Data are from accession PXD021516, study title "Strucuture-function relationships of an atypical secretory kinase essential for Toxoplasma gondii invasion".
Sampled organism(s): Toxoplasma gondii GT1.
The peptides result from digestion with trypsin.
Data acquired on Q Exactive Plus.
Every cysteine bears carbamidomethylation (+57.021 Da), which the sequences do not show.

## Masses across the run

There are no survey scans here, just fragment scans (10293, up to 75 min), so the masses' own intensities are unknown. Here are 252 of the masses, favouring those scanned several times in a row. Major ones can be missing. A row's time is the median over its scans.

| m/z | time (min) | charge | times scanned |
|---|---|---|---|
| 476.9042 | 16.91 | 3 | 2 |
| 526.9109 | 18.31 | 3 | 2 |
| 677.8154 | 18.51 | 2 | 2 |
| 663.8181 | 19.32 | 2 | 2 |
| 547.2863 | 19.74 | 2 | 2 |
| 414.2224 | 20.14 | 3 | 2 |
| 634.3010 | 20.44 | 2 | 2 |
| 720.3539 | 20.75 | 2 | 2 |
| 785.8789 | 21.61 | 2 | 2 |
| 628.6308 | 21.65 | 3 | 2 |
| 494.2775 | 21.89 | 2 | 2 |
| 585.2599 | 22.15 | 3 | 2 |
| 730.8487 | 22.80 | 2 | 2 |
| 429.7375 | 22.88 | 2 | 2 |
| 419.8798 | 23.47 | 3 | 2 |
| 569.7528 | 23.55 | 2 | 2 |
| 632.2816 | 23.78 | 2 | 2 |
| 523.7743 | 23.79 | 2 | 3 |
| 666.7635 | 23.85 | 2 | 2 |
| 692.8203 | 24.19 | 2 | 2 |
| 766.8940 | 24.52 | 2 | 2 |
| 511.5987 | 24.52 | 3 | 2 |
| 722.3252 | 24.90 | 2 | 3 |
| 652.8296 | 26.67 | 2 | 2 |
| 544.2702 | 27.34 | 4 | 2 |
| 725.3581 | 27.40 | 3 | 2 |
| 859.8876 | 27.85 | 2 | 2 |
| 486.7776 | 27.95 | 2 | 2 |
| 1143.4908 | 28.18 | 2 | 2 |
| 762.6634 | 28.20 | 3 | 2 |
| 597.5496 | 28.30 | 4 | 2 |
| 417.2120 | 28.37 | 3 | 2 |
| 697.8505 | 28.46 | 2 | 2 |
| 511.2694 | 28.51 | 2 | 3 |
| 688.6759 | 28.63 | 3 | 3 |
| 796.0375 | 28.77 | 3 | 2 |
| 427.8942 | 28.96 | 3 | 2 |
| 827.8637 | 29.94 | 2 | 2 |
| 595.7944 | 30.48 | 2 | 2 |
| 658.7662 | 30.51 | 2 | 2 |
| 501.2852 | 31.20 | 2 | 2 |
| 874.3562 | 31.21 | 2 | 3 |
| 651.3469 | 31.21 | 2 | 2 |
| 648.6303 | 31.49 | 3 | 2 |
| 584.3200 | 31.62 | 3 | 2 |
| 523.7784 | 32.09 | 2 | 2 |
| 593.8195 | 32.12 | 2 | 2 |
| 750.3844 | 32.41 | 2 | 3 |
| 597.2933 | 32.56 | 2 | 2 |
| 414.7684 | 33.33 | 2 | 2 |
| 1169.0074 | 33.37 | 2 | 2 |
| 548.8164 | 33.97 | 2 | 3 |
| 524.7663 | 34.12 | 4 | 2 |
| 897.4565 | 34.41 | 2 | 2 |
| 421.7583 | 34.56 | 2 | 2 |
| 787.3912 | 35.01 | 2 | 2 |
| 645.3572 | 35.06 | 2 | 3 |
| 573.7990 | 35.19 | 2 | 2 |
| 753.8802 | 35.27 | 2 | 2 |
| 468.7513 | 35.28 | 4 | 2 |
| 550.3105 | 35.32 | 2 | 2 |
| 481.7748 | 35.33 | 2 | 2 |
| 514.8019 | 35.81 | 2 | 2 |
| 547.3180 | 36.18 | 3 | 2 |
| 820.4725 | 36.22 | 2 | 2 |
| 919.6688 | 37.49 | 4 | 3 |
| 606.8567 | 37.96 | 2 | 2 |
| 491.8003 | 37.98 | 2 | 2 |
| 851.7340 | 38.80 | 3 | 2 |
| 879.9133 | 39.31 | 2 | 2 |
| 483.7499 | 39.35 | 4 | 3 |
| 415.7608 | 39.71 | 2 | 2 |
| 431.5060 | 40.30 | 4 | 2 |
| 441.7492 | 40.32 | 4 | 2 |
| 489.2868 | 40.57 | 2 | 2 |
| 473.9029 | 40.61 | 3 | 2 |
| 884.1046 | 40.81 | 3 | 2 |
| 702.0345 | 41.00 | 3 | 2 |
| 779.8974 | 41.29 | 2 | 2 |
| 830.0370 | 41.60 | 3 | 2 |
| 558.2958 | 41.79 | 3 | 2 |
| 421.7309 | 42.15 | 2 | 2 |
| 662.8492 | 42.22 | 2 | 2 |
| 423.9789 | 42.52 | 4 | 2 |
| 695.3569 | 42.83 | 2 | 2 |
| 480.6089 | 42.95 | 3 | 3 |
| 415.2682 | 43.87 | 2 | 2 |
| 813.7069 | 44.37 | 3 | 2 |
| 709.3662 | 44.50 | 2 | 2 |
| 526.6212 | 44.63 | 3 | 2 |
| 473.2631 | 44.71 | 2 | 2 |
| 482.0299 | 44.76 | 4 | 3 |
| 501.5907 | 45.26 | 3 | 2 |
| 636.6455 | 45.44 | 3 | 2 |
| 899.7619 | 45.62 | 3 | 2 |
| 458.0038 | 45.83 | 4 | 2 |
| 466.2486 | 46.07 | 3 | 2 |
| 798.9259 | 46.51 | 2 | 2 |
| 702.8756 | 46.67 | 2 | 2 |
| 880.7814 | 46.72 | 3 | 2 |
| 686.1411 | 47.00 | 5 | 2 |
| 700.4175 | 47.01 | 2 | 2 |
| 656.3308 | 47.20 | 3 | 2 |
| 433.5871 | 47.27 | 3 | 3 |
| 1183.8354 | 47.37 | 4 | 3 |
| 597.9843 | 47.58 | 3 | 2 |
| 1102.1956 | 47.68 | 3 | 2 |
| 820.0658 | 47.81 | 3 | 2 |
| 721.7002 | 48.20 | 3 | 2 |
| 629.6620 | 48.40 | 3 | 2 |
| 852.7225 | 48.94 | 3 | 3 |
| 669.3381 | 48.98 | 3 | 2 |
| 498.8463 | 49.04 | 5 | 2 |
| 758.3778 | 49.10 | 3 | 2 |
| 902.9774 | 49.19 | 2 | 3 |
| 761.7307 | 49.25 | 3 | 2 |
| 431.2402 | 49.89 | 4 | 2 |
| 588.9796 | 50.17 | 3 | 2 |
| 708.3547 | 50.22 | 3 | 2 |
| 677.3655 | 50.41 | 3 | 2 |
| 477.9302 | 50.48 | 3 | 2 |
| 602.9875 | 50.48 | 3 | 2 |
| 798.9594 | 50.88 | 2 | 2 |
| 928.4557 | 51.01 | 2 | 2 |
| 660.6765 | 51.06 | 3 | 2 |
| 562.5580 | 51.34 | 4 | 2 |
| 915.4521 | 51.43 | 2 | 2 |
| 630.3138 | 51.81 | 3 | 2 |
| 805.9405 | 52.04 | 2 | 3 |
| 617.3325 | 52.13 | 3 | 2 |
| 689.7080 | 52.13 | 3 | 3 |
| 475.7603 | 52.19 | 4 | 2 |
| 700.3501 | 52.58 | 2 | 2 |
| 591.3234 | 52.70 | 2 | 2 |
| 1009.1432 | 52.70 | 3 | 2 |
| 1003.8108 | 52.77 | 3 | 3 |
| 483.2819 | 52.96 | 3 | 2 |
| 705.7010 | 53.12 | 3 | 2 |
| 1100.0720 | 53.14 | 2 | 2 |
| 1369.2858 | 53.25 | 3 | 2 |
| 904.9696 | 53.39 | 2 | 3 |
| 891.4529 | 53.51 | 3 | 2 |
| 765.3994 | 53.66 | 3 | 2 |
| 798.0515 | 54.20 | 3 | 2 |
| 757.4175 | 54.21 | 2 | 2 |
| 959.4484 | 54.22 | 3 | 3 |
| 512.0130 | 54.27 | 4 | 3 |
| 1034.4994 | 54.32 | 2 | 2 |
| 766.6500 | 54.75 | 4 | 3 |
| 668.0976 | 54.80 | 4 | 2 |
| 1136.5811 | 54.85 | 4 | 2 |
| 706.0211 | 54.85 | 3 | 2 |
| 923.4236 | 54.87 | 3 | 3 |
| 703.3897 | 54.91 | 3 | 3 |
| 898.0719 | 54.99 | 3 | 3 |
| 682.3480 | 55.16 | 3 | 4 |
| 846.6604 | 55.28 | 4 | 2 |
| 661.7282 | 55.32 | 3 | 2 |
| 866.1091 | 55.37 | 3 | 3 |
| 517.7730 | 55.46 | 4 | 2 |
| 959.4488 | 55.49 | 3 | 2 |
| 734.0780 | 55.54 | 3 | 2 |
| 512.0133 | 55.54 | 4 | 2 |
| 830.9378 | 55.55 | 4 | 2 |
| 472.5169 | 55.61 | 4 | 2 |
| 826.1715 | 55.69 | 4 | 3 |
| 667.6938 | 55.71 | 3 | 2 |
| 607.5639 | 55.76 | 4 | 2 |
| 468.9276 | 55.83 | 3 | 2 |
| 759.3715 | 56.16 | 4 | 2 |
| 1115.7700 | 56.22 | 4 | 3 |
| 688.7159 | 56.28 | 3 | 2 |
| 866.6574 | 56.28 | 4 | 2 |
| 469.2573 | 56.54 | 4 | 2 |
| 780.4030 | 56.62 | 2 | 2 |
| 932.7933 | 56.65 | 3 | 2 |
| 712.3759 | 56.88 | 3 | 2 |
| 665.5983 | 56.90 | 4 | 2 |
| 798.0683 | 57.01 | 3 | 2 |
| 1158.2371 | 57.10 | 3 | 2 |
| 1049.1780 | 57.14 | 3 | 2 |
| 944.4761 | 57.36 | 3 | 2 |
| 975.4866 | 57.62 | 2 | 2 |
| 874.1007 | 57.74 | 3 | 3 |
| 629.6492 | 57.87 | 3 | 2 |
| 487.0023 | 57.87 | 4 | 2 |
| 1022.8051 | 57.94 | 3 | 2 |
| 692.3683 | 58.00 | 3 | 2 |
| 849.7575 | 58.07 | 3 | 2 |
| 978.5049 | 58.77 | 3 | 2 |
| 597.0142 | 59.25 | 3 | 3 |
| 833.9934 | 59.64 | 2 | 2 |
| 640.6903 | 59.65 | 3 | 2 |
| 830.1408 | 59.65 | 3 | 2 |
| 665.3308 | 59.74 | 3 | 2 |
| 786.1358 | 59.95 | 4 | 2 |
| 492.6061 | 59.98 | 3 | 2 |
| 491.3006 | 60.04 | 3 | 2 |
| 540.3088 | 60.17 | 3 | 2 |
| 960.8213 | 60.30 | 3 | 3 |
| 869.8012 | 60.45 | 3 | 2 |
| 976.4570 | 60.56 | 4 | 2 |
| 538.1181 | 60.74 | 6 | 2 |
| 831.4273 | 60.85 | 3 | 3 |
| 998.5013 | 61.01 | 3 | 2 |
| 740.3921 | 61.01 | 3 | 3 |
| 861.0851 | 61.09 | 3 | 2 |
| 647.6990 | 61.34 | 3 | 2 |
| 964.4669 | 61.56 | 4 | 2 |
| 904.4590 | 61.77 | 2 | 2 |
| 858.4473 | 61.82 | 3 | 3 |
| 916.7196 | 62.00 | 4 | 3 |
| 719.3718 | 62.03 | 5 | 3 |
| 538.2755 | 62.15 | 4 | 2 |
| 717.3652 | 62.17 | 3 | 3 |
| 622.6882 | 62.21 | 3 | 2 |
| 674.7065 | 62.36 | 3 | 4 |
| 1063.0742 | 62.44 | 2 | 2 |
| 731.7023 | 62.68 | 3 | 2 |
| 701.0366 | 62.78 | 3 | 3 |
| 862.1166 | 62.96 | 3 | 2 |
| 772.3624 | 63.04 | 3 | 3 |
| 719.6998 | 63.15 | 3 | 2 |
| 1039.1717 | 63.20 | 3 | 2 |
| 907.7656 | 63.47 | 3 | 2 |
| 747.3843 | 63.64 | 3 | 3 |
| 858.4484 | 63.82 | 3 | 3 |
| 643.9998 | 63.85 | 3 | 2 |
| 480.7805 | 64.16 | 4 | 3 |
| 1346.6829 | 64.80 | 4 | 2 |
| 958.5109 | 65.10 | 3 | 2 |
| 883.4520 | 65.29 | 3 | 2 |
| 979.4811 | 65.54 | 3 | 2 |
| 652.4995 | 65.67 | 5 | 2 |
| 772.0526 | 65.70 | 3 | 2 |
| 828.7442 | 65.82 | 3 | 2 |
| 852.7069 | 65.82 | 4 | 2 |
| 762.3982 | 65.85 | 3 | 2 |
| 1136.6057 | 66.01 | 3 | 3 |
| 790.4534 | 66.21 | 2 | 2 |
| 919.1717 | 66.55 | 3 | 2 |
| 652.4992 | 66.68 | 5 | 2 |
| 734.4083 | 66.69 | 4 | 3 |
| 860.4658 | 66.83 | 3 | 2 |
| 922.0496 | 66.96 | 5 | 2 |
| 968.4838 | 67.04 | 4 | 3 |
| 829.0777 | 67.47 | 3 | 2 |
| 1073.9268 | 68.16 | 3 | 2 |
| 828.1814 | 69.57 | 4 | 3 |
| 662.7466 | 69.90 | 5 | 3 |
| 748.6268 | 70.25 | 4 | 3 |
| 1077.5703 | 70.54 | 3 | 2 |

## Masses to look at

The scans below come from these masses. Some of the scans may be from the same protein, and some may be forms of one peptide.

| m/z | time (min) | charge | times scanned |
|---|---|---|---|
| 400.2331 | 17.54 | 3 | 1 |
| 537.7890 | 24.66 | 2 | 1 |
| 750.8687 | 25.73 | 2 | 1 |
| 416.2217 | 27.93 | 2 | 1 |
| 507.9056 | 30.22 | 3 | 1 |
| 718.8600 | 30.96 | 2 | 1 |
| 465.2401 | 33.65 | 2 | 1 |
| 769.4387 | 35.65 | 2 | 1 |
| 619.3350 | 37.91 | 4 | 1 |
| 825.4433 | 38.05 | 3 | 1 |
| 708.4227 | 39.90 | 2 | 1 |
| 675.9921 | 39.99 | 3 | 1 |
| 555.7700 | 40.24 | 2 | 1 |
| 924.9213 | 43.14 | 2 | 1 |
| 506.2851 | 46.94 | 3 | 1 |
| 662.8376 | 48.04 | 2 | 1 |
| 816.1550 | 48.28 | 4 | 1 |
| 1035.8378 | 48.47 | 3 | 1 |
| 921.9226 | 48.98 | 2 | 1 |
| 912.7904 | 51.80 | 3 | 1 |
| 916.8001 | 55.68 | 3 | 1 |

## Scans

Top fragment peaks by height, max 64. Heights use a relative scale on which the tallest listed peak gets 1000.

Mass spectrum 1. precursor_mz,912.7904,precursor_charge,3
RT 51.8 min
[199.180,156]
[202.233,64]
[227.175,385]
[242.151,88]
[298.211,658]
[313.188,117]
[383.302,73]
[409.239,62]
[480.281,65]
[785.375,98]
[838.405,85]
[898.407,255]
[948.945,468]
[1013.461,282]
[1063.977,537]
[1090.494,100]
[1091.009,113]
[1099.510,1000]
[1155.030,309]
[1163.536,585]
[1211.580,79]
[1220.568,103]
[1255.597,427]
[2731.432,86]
Potential peptides:
  LLALQATETPEYREMEEQLSAASR: probable
From: a variant or close relative of Rhoptry protein 4 (ROP4, Q5Y808)
Ion assignments:
1099.510,y19++
298.211,b3
1163.536,y20++
1063.977,y18++
948.945,y16++
1255.597,y22++
227.175,b2
1155.030,y20-NH3++
1013.461,y17++
898.407,y15++
199.180,a2
313.188,int(ALQ)
1091.009,y19-NH3++
1090.494,y19-H2O++
785.375,y13++
242.151,int(LQ)
1211.580,y21-NH3++

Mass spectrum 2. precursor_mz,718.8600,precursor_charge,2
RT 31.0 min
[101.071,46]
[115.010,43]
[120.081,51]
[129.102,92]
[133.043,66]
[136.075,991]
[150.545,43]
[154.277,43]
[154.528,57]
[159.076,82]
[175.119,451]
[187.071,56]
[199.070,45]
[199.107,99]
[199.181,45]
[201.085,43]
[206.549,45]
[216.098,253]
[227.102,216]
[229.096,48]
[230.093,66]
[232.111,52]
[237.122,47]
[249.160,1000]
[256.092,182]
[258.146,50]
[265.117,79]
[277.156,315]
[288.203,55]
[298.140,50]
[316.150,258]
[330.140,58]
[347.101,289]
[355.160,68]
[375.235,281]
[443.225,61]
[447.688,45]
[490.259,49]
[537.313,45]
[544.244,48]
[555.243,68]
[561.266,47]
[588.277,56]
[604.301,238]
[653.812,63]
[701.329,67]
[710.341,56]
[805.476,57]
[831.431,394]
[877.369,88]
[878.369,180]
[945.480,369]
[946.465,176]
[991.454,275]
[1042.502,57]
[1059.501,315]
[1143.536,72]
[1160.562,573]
Potential peptides:
  LYTNNLNNDSIR: confident
From: Acetyltransferase, GNAT family protein (TGGT1_305450, S7UI34)
Ion assignments:
249.160,a2
136.075,immonium Y
1160.562,y10
175.119,y1
831.431,y7
945.480,y8
1059.501,y9
277.156,b2
375.235,y3
316.150,int(DSI)
216.098,int(TN)
604.301,y5
265.117,int(YT)
1143.536,y10-NH3
701.329,y6-NH3
653.812,y11-NH3++
443.225,int(TNNL)
330.140,int(TNN)
1042.502,y9-NH3
710.341,precursor-NH3++
588.277,b5-H2O
288.203,y2
298.140,int(DSI-H2O)
490.259,y4
237.122,int(YT-CO)

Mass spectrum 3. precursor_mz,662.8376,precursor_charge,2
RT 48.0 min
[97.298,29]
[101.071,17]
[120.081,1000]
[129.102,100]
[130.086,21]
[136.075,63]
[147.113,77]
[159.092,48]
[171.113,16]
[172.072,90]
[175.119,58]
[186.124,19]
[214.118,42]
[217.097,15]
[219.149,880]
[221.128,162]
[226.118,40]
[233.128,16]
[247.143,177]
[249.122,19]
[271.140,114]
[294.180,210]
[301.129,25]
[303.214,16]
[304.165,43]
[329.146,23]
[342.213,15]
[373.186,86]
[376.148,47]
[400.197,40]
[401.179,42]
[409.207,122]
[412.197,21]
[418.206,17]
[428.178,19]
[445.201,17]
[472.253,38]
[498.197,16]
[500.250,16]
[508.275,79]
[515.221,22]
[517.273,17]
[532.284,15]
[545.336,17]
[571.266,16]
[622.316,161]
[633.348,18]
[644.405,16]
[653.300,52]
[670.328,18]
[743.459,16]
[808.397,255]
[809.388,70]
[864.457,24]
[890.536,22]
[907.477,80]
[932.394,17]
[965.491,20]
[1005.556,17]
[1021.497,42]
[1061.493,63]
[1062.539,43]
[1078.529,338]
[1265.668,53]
Potential peptides:
  FVGNVWNVDFK: confident
From: Uncharacterized protein (TGGT1_263850, S7UXI4)
Ion assignments:
120.081,immonium F
219.149,a2
1078.529,y9
808.397,y6
294.180,y2
247.143,b2
622.316,y5
409.207,y3
271.140,int(VGN)
129.102,y1-H2O
172.072,int(GN)
508.275,y4
147.113,y1
1061.493,y9-NH3
159.092,immonium W
304.165,b3
214.118,int(NV)
401.179,b4-NH3
400.197,b4-H2O
301.129,int(WN)
329.146,int(NVD)
515.221,int(WNVD)
130.086,y1-NH3
186.124,int(NV-CO)
418.206,b4
517.273,b5
500.250,b5-NH3

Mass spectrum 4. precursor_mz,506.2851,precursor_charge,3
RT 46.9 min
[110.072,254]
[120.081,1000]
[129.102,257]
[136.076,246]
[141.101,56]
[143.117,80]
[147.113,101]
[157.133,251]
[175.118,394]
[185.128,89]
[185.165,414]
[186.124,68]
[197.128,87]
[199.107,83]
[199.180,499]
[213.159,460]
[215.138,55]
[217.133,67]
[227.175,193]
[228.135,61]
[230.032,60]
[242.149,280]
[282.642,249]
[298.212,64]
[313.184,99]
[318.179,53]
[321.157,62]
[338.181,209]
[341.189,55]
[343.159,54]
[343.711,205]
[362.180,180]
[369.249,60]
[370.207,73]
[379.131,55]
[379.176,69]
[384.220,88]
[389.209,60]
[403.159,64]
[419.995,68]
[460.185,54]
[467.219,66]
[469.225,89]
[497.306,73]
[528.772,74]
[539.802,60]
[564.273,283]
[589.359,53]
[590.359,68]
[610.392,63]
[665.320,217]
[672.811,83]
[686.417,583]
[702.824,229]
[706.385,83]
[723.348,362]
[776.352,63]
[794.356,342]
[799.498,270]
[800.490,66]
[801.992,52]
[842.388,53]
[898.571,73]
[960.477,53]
Potential peptides:
  LLALQAIETPEYR: confident
From: Rhoptry protein 4 (ROP4, Q5Y808)
Ion assignments:
199.180,a2
175.118,y1
794.356,y6
564.273,y4
282.642,y4++
136.076,immonium Y
665.320,y5
338.181,y2
227.175,b2
313.184,int(ALQ)
384.220,int(ALQA)
467.219,y3
298.212,b3
610.392,b6
776.352,y6-H2O
321.157,y2-NH3
960.477,y8-H2O

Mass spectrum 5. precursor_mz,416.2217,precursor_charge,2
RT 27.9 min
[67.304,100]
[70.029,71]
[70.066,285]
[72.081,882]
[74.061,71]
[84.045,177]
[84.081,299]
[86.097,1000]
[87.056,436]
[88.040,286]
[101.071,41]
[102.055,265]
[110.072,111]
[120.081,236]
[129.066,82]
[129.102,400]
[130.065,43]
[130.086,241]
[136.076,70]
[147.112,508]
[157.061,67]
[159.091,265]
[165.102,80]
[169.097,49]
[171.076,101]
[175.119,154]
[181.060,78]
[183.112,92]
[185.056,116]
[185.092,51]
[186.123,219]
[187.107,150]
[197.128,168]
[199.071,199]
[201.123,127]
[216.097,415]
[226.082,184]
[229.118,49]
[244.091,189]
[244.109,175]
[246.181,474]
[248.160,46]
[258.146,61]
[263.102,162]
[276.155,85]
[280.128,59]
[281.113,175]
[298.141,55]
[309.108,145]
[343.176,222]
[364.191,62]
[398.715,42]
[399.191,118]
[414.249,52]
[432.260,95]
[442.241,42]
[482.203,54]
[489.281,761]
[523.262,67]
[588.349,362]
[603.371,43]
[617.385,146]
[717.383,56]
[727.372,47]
Potential peptides:
  NEVGWVK: confident
From: Rhoptry protein 4 (ROP4, Q5Y808)
Ion assignments:
72.081,immonium V
489.281,y4
147.112,y1
246.181,y2
87.056,a1
216.097,a2
129.102,y1-H2O
588.349,y5
84.081,immonium K-NH3
102.055,immonium E
159.091,immonium W
130.086,y1-NH3
343.176,int(VGW)
244.091,b2
226.082,b2-H2O
84.045,immonium E-H2O
244.109,int(GW)
201.123,int(EV-CO)
432.260,y3
414.249,y3-H2O
229.118,int(EV)
442.241,int(VGWV)

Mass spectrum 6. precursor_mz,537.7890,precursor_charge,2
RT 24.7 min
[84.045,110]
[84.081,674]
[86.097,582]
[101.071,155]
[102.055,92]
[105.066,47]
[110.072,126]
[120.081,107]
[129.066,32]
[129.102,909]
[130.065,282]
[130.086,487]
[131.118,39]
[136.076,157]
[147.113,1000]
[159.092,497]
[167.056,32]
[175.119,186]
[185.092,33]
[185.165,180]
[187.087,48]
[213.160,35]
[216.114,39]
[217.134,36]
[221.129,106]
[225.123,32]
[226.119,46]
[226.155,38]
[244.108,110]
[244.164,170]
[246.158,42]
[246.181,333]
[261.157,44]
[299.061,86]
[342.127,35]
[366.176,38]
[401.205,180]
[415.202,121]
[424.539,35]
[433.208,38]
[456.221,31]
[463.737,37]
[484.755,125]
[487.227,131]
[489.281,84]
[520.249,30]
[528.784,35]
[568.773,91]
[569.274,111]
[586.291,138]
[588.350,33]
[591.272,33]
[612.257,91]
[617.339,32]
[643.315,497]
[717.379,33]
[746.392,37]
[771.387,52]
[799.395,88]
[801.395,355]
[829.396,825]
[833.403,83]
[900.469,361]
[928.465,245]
Relative to scan 5, this peptide measures about 243.13 Da heavier. The peaks in common include that scan's y1, y2, y4 and y5. Shifted by that mass: scan 5's b2 to 487.227 (b4 here).
Potential peptides:
  SRNEVGWVK: confident
From: Rhoptry protein 4 (ROP4, Q5Y808)
Ion assignments:
147.113,y1
129.102,y1-H2O
829.396,b7
84.081,immonium K-NH3
159.092,immonium W
643.315,b6
130.086,y1-NH3
900.469,a8
801.395,a7
246.181,y2
928.465,b8
586.291,b5
487.227,b4
415.202,b7++
84.045,immonium E-H2O
244.108,int(GW)
102.055,immonium E
489.281,y4
216.114,int(GW-CO)
528.784,precursor-H2O++
588.350,y5
456.221,b8-NH3++

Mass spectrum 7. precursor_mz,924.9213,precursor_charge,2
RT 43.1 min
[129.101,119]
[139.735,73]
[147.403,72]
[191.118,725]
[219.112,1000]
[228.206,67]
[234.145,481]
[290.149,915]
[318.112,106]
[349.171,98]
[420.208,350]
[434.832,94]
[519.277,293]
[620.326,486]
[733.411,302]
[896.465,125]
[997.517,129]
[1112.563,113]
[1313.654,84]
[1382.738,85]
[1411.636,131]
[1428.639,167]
Potential peptides:
  AFAMDNSDTYLTVADSK: confident
From: Mitotic checkpoint protein, BUB3 family protein (TGGT1_245470, A0A125YYJ7)
Ion assignments:
219.112,b2
290.149,b3
191.118,a2
620.326,y6
234.145,y2
420.208,y4
733.411,y7
519.277,y5
1428.639,y13
997.517,y9
896.465,y8
129.101,y1-H2O
318.112,int(AMD)
349.171,y3

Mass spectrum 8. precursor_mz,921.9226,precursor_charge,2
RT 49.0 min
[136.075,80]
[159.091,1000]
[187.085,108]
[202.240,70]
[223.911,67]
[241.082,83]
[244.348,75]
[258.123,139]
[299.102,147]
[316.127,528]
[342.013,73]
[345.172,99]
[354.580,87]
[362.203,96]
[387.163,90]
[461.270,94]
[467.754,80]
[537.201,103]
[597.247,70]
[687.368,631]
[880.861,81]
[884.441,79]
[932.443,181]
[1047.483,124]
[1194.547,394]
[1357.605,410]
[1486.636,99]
Potential peptides:
  VAWEYFDMNPEVQSK: confident
From: Mitotic checkpoint protein, BUB3 family protein (TGGT1_245470, A0A125YYJ7)
Ion assignments:
159.091,immonium W
687.368,y6
316.127,int(WE)
1357.605,y11
1194.547,y10
932.443,y8
258.123,int(AW)
1047.483,y9
1486.636,y12
345.172,y3-NH3
362.203,y3
461.270,y4
387.163,int(AWE)
136.075,immonium Y

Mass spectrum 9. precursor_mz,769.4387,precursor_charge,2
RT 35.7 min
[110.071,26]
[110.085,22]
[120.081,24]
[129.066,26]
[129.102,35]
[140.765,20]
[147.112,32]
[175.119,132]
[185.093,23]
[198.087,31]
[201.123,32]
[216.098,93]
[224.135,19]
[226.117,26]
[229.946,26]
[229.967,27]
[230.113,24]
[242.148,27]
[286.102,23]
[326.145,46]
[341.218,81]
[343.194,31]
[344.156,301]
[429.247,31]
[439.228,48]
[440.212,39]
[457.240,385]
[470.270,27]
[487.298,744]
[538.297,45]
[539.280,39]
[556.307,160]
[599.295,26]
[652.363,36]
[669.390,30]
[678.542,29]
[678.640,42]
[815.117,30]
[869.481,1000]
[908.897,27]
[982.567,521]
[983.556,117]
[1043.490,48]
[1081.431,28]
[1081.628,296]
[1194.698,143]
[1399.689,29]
Potential peptides:
  NTQLVLPVADPSKR: confident
From: Uncharacterized protein (TGGT1_263850, S7UXI4)
Ion assignments:
869.481,y8
487.298,y4
982.567,y9
457.240,b4
344.156,b3
1081.628,y10
556.307,b5
175.119,y1
216.098,b2
341.218,int(QLV)
439.228,b4-H2O
326.145,b3-H2O
538.297,b5-H2O
440.212,b4-NH3
539.280,b5-NH3
652.363,b6-NH3
198.087,b2-H2O
429.247,a4
669.390,b6
242.148,int(QL)
470.270,y4-NH3
230.113,int(TQ)
185.093,int(PS)

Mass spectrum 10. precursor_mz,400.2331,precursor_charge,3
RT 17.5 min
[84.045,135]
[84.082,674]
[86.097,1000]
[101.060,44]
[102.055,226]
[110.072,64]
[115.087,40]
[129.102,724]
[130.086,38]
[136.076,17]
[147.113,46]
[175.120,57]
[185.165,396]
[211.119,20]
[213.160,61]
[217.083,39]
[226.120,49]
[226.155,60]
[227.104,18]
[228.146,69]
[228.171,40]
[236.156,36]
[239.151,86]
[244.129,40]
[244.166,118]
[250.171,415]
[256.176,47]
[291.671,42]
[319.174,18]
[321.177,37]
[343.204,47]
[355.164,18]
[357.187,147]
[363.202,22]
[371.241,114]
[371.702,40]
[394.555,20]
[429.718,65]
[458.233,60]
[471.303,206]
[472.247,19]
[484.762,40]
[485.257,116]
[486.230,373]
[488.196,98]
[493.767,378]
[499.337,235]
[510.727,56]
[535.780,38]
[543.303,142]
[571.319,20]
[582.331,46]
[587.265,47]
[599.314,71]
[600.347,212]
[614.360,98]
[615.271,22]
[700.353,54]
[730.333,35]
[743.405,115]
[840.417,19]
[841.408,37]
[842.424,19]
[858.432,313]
Potential peptides:
  LVKDEDVRPK: confident
From: Mitotic checkpoint protein, BUB3 family protein (TGGT1_245470, A0A125YYJ7)
Ion assignments:
86.097,immonium L/I
129.102,y1-H2O
84.082,immonium K-NH3
250.171,y4++
185.165,a2
493.767,y8++
858.432,y7
499.337,y4
102.055,immonium E
543.303,y9++
84.045,immonium E-H2O
244.166,y2
485.257,y8-NH3++
743.405,y6
488.196,int(KDED)
614.360,y5
429.718,y7++
213.160,b2
226.155,y2-H2O
700.353,b6
256.176,int(VR)
147.113,y1
484.762,y8-H2O++
228.171,int(VK)
244.129,int(KD)
130.086,y1-NH3
841.408,y7-NH3
363.202,y6-H2O++
394.555,precursor-NH3+++
840.417,y7-H2O

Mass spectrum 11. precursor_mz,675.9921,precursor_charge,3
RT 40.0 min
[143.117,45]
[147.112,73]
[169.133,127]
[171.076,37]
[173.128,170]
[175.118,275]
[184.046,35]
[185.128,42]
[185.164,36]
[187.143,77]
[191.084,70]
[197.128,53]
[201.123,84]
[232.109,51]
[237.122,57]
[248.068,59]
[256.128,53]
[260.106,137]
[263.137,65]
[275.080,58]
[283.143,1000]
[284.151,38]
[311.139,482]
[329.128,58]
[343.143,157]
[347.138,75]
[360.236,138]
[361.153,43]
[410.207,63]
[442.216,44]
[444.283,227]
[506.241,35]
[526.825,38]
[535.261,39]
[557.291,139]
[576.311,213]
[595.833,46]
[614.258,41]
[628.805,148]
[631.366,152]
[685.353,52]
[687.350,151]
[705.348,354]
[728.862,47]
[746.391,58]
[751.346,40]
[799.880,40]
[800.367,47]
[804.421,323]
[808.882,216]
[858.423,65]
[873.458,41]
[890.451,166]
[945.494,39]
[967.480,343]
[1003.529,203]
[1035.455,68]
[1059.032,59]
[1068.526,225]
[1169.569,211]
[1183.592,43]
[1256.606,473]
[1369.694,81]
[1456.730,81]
Potential peptides:
  FYVCSISTTYVESEGKR: confident
From: Uncharacterized protein (TGGT1_263850, S7UXI4)
Ion assignments:
283.143,a2
311.139,b2
1256.606,y11
705.348,y6
967.480,y8
804.421,y7
175.118,y1
1068.526,y9
808.882,y14++
576.311,y5
1169.569,y10
173.128,int(SI-CO)
343.143,int(CSI-H2O)
687.350,y6-H2O
628.805,y11++
360.236,y3
260.106,int(VC)
201.123,int(SI)
1369.694,y12
1456.730,y13
347.138,int(VCS)
858.423,y15++
263.137,int(YV)
410.207,b3
248.068,int(CS)
329.128,int(VCS-H2O)
685.353,y12++
232.109,int(VC-CO)
728.862,y13++
800.367,y14-NH3++
361.153,int(CSI)
799.880,y14-H2O++

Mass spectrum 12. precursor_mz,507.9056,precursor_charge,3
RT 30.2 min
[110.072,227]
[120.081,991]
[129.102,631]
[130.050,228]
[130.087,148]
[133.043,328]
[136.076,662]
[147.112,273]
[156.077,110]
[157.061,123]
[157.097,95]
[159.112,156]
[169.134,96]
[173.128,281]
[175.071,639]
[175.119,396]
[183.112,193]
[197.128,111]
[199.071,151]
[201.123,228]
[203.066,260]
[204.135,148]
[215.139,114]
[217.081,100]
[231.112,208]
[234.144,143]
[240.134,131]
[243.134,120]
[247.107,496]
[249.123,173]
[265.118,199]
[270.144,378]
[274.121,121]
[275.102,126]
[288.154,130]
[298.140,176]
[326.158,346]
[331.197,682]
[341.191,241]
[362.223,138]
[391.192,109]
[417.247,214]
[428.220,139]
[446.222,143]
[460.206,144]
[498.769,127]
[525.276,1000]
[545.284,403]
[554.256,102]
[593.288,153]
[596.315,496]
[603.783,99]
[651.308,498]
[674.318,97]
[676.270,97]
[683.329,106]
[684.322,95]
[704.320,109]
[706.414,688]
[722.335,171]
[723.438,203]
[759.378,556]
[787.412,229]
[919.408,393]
Potential peptides:
  DSISSLCYAPSHGK: confident
From: Mitotic checkpoint protein, BUB3 family protein (TGGT1_245470, A0A125YYJ7)
Ion assignments:
525.276,y5
136.076,immonium Y
175.071,a2
129.102,y1-H2O
759.378,y7
596.315,y6
919.408,y8
133.043,immonium C(cam)
147.112,y1
203.066,b2
341.191,y3
110.072,immonium H
298.140,b3-H2O
204.135,y2
130.087,y1-NH3
460.206,y8++
428.220,y4
288.154,a3
603.783,y11++

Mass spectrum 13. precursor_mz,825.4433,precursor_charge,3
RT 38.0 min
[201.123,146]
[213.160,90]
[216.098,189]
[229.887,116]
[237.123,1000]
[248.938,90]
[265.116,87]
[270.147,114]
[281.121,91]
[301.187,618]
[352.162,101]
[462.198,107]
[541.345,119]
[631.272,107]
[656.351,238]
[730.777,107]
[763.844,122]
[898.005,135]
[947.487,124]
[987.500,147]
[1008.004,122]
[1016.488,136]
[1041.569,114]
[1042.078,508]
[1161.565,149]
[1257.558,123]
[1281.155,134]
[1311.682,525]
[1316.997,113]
Potential peptides:
  TYQSTVLELKPVQGGDESIKPGK: probable
From: Uncharacterized protein (TGGT1_263850, S7UXI4)
Ion assignments:
237.123,a2
301.187,y3
1311.682,y13
656.351,y13++
216.098,int(QS)
987.500,y10
201.123,int(TV)
898.005,y17++
1041.569,y20++
462.198,b4-H2O
213.160,int(VL)
265.116,b2

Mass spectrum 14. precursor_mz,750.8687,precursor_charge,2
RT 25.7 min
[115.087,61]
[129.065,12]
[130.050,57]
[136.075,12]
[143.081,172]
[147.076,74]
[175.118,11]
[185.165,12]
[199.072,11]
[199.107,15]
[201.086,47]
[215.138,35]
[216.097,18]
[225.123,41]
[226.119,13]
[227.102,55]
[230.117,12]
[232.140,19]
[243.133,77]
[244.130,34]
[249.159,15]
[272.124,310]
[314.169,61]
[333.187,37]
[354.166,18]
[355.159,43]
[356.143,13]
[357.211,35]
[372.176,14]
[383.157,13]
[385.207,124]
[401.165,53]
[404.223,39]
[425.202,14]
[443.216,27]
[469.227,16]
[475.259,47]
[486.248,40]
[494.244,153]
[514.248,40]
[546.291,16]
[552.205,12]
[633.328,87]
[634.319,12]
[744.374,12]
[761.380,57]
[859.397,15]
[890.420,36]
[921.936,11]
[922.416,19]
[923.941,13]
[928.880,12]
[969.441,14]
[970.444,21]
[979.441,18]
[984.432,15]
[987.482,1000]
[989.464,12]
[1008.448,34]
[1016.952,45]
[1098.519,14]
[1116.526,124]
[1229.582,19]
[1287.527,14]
Potential peptides:
  AAELEPEQSAAATGR: confident
From: Acetyltransferase, GNAT family protein (TGGT1_305450, S7UI34)
Ion assignments:
987.482,y10
272.124,b3
143.081,b2
494.244,y10++
385.207,b4
1116.526,y11
633.328,y7
243.133,int(EL)
314.169,int(AEL)
115.087,a2
761.380,y8
227.102,int(EP)
475.259,y5
201.086,int(AE)
355.159,int(PEQ)
225.123,int(EL-H2O)
514.248,b5
404.223,y4
333.187,y3
890.420,y9
357.211,a4
215.138,int(EL-CO)
1008.448,b10-H2O
244.130,a3
970.444,y10-NH3
232.140,y2
354.166,int(ELE-H2O)
216.097,int(QS)
469.227,int(ELEP)
546.291,y6
199.107,int(EP-CO)
372.176,int(ELE)
1098.519,y11-H2O
356.143,int(EPE)
175.118,y1

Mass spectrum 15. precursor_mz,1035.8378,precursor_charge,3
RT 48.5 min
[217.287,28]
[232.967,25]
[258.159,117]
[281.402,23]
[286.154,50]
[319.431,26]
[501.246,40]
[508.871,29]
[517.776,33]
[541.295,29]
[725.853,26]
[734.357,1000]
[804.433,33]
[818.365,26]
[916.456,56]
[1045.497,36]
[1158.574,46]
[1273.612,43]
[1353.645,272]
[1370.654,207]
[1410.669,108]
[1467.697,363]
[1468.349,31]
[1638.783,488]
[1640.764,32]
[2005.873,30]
Potential peptides:
  VWPERPQPVFTEGDPPDLETNSLYYR: probable
From: a variant or close relative of Rhoptry protein 4 (ROP4, Q5Y808)
Ion assignments:
734.357,y12++
1638.783,b14
1467.697,y12
1353.645,y11-NH3
1370.654,y11
258.159,a2
1410.669,y24++
916.456,y7
286.154,b2
1158.574,y9
1273.612,y10
501.246,y3
1045.497,y8
725.853,y12-NH3++

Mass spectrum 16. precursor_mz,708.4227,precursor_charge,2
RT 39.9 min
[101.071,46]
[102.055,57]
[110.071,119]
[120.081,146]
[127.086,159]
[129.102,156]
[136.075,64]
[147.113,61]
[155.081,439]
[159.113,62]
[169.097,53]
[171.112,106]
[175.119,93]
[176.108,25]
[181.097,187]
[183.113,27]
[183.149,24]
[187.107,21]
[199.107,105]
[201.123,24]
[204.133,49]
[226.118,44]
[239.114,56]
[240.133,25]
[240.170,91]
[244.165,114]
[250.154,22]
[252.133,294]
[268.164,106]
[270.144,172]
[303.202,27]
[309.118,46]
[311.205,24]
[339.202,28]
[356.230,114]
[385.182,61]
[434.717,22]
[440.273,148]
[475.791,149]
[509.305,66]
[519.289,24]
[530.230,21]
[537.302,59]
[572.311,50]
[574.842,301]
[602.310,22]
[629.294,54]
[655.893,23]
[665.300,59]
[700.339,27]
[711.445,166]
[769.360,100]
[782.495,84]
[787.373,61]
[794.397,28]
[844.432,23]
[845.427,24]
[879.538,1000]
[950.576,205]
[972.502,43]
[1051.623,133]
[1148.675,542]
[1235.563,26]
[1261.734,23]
Potential peptides:
  GPIPTAPAPQIVVR: confident
From: Mitotic checkpoint protein, BUB3 family protein (TGGT1_245470, A0A125YYJ7)
Ion assignments:
879.538,y8
1148.675,y11
155.081,b2
574.842,y11++
252.133,int(PTA-H2O)
950.576,y9
181.097,int(PT-H2O)
270.144,int(PTA)
711.445,y6
127.086,a2
475.791,y9++
440.273,y8++
1051.623,y10
356.230,y3-NH3
268.164,b3
171.112,int(PT-CO)
199.107,int(PT)
175.119,y1
240.170,a3
509.305,a6
537.302,b6
169.097,int(AP)
101.071,immonium Q
226.118,int(PQ)
339.202,int(PQI)
240.133,int(APA)
519.289,b6-H2O
250.154,b3-H2O

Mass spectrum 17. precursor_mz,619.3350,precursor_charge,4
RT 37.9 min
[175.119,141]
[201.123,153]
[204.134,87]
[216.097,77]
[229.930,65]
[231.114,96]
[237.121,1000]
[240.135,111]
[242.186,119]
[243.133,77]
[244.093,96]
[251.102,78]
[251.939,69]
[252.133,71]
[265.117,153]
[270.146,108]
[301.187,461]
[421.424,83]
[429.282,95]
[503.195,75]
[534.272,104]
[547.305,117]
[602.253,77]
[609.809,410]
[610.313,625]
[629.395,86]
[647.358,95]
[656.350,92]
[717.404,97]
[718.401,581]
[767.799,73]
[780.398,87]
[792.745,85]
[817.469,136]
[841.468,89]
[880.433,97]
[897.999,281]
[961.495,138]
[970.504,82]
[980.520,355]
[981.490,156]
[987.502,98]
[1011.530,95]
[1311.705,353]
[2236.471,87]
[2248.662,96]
Same neutral mass as scan 13, in a different charge state and at about the same time. Recurring here: that scan's b2, y3, y10, y13, y13++ and y17++.
Potential peptides:
  TYQSTVLELKPVQGGDESIKPGK: probable
From: Uncharacterized protein (TGGT1_263850, S7UXI4)
Ion assignments:
237.121,a2
301.187,y3
1311.705,y13
897.999,y17++
265.117,b2
987.502,y10
429.282,y4
656.350,y13++
841.468,y16++
204.134,y2
629.395,y6

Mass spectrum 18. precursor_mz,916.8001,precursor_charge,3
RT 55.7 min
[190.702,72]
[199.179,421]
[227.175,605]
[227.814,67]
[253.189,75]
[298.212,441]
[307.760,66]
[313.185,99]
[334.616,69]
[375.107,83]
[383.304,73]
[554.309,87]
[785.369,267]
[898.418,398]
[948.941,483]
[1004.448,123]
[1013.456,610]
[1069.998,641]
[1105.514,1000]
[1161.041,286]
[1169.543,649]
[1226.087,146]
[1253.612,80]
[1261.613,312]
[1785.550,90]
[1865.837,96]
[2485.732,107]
Relative to scan 4, this peptide measures about 1231.55 Da heavier. Shared peaks include that scan's b2 and b3. Moved by the same mass, divided by the ion's charge: scan 4's y4++ to 898.418 (y15++ here).
Potential peptides:
  LLALQAIETPEYREMEEQLSAASR: probable
From: Rhoptry protein 4 (ROP4, Q5Y808)
Ion assignments:
1105.514,y19++
1169.543,y20++
1069.998,y18++
1013.456,y17++
227.175,b2
948.941,y16++
298.212,b3
199.179,a2
898.418,y15++
1261.613,y22++
1161.041,y20-NH3++
785.369,y13++
1226.087,y21++
1004.448,y17-H2O++
313.185,int(ALQ)

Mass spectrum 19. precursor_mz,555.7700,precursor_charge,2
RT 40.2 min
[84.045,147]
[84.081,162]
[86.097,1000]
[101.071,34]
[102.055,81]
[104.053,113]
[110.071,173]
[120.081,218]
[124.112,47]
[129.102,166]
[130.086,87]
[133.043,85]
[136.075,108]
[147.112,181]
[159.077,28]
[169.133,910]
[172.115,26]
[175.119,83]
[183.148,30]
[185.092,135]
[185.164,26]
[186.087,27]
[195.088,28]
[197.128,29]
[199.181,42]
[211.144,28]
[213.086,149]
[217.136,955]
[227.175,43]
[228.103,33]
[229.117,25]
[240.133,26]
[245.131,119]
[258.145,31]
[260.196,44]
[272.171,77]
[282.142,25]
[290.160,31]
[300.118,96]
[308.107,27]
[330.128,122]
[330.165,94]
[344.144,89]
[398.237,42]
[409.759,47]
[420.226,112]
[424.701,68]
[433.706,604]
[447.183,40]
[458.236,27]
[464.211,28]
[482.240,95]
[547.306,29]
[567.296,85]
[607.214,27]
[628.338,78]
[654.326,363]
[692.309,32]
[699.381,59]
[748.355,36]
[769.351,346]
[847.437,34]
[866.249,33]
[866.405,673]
Potential peptides:
  IMPDSFCLK: confident
From: Rhoptry protein 4 (ROP4, Q5Y808)
Ion assignments:
86.097,immonium L/I
217.136,a2
866.405,y7
433.706,y7++
654.326,y5
769.351,y6
120.081,immonium F
147.112,y1
129.102,y1-H2O
84.081,immonium K-NH3
213.086,int(PD)
185.092,int(PD-CO)
245.131,b2
104.053,immonium M
420.226,y3
300.118,int(PDS)
130.086,y1-NH3
133.043,immonium C(cam)
567.296,y4
424.701,y7-H2O++
260.196,y2
447.183,int(PDSF)
607.214,int(PDSFC)
308.107,int(FC)

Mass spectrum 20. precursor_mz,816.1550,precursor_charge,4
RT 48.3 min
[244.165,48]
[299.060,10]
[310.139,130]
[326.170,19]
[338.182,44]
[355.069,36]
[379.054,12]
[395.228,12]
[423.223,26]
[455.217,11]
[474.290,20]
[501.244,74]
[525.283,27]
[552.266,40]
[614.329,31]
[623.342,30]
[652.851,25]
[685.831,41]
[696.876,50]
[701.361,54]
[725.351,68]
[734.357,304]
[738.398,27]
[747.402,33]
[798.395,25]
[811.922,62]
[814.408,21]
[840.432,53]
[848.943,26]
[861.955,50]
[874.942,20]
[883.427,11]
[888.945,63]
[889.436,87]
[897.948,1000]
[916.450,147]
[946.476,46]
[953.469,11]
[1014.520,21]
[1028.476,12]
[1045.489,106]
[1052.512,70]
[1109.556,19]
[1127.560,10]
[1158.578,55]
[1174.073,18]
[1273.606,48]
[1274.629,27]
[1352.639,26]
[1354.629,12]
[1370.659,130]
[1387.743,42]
Against scan 15, this peptide measures about 156.10 Da heavier. The peaks in common include scan 15's y3, y7, y8, y9, y10, y11 and y12++.
Potential peptides:
  RVWPERPQPVFTEGDPPDLETNSLYYR: confident
From: a variant or close relative of Rhoptry protein 4 (ROP4, Q5Y808)
Ion assignments:
897.948,b15++
734.357,y12++
916.450,y7
1370.659,y11
310.139,int(DPP)
1045.489,y8
889.436,b15-NH3++
501.244,y3
1052.512,b18++
725.351,y12-H2O++
888.945,b15-H2O++
811.922,b13++
1158.578,y9
701.361,y5
840.432,b14++
696.876,b11++
1273.606,y10
946.476,b16++
338.182,y2
685.831,y11++
552.266,int(PPDLE)
747.402,b12++
614.329,y4
623.342,b10++
738.398,b12-H2O++
525.283,b8++
1352.639,y11-H2O
423.223,int(PPDL)
326.170,int(PDL)
883.427,b23+++

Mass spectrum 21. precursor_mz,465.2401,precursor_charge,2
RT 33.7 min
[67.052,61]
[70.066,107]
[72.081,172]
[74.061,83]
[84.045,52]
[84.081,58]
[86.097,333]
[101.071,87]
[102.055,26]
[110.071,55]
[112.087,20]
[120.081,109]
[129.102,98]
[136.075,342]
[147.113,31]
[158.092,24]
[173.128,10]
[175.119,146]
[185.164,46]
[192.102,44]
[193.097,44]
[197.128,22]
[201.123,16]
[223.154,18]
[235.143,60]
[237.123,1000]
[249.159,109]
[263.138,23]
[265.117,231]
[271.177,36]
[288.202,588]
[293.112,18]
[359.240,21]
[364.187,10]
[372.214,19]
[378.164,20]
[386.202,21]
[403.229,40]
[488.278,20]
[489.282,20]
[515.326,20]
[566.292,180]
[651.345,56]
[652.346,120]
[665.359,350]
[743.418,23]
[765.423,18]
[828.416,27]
Potential peptides:
  TYVYDLR: confident
From: Mitotic checkpoint protein, BUB3 family protein (TGGT1_245470, A0A125YYJ7)
Ion assignments:
237.123,a2
288.202,y2
665.359,y5
136.075,immonium Y
86.097,immonium L/I
265.117,b2
566.292,y4
72.081,immonium V
175.119,y1
74.061,a1
235.143,int(YV-CO)
403.229,y3
271.177,y2-NH3
828.416,y6
158.092,y1-NH3
263.138,int(YV)
386.202,y3-NH3
112.087,immonium R-NH3
378.164,int(VYD)
364.187,b3

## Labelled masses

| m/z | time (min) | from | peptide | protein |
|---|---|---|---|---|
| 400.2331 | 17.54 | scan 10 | LVKDEDVRPK | Mitotic checkpoint protein, BUB3 family protein (A0A125YYJ7) |
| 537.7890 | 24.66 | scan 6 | SRNEVGWVK | ROP4 |
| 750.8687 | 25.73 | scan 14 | AAELEPEQSAAATGR | Acetyltransferase, GNAT family protein (S7UI34) |
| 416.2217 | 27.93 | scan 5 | NEVGWVK | ROP4 |
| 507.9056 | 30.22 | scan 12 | DSISSLCYAPSHGK | Mitotic checkpoint protein, BUB3 family protein (A0A125YYJ7) |
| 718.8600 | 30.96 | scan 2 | LYTNNLNNDSIR | Acetyltransferase, GNAT family protein (S7UI34) |
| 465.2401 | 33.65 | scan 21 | TYVYDLR | Mitotic checkpoint protein, BUB3 family protein (A0A125YYJ7) |
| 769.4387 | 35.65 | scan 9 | NTQLVLPVADPSKR | Uncharacterized protein (S7UXI4) |
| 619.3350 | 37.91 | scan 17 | TYQSTVLELKPVQGGDESIKPGK | Uncharacterized protein (S7UXI4) |
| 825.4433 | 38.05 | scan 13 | TYQSTVLELKPVQGGDESIKPGK | Uncharacterized protein (S7UXI4) |
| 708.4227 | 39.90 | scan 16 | GPIPTAPAPQIVVR | Mitotic checkpoint protein, BUB3 family protein (A0A125YYJ7) |
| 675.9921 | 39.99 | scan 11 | FYVCSISTTYVESEGKR | Uncharacterized protein (S7UXI4) |
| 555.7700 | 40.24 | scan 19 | IMPDSFCLK | ROP4 |
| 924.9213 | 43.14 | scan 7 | AFAMDNSDTYLTVADSK | Mitotic checkpoint protein, BUB3 family protein (A0A125YYJ7) |
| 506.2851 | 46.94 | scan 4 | LLALQAIETPEYR | ROP4 |
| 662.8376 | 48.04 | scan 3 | FVGNVWNVDFK | Uncharacterized protein (S7UXI4) |
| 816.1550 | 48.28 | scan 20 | RVWPERPQPVFTEGDPPDLETNSLYYR | a variant or close relative of ROP4 |
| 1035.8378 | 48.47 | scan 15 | VWPERPQPVFTEGDPPDLETNSLYYR | a variant or close relative of ROP4 |
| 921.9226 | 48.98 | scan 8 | VAWEYFDMNPEVQSK | Mitotic checkpoint protein, BUB3 family protein (A0A125YYJ7) |
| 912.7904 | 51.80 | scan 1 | LLALQATETPEYREMEEQLSAASR | a variant or close relative of ROP4 |
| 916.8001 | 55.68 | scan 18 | LLALQAIETPEYREMEEQLSAASR | ROP4 |

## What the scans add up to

- Scans 1, 4, 5, 6, 15, 18, 19 and 20: 8 peptides of Rhoptry protein 4 (ROP4, Q5Y808) or of its close relatives.
- Scans 2 and 14: 2 peptides of Acetyltransferase, GNAT family protein (TGGT1_305450, S7UI34). These scans cover residues 7-21 and 458-469 of its 519 residues.
- Scans 3, 9, 11, 13 and 17: 4 peptides of Uncharacterized protein (TGGT1_263850, S7UXI4). These scans cover residues 97-121, 124-140 and 162-184 of its 229 residues.
- Scans 7, 8, 10, 12, 16 and 21: 6 peptides of Mitotic checkpoint protein, BUB3 family protein (TGGT1_245470, A0A125YYJ7). These scans cover residues 11-24, 140-156, 159-165, 206-220 and 305-328 of its 332 residues.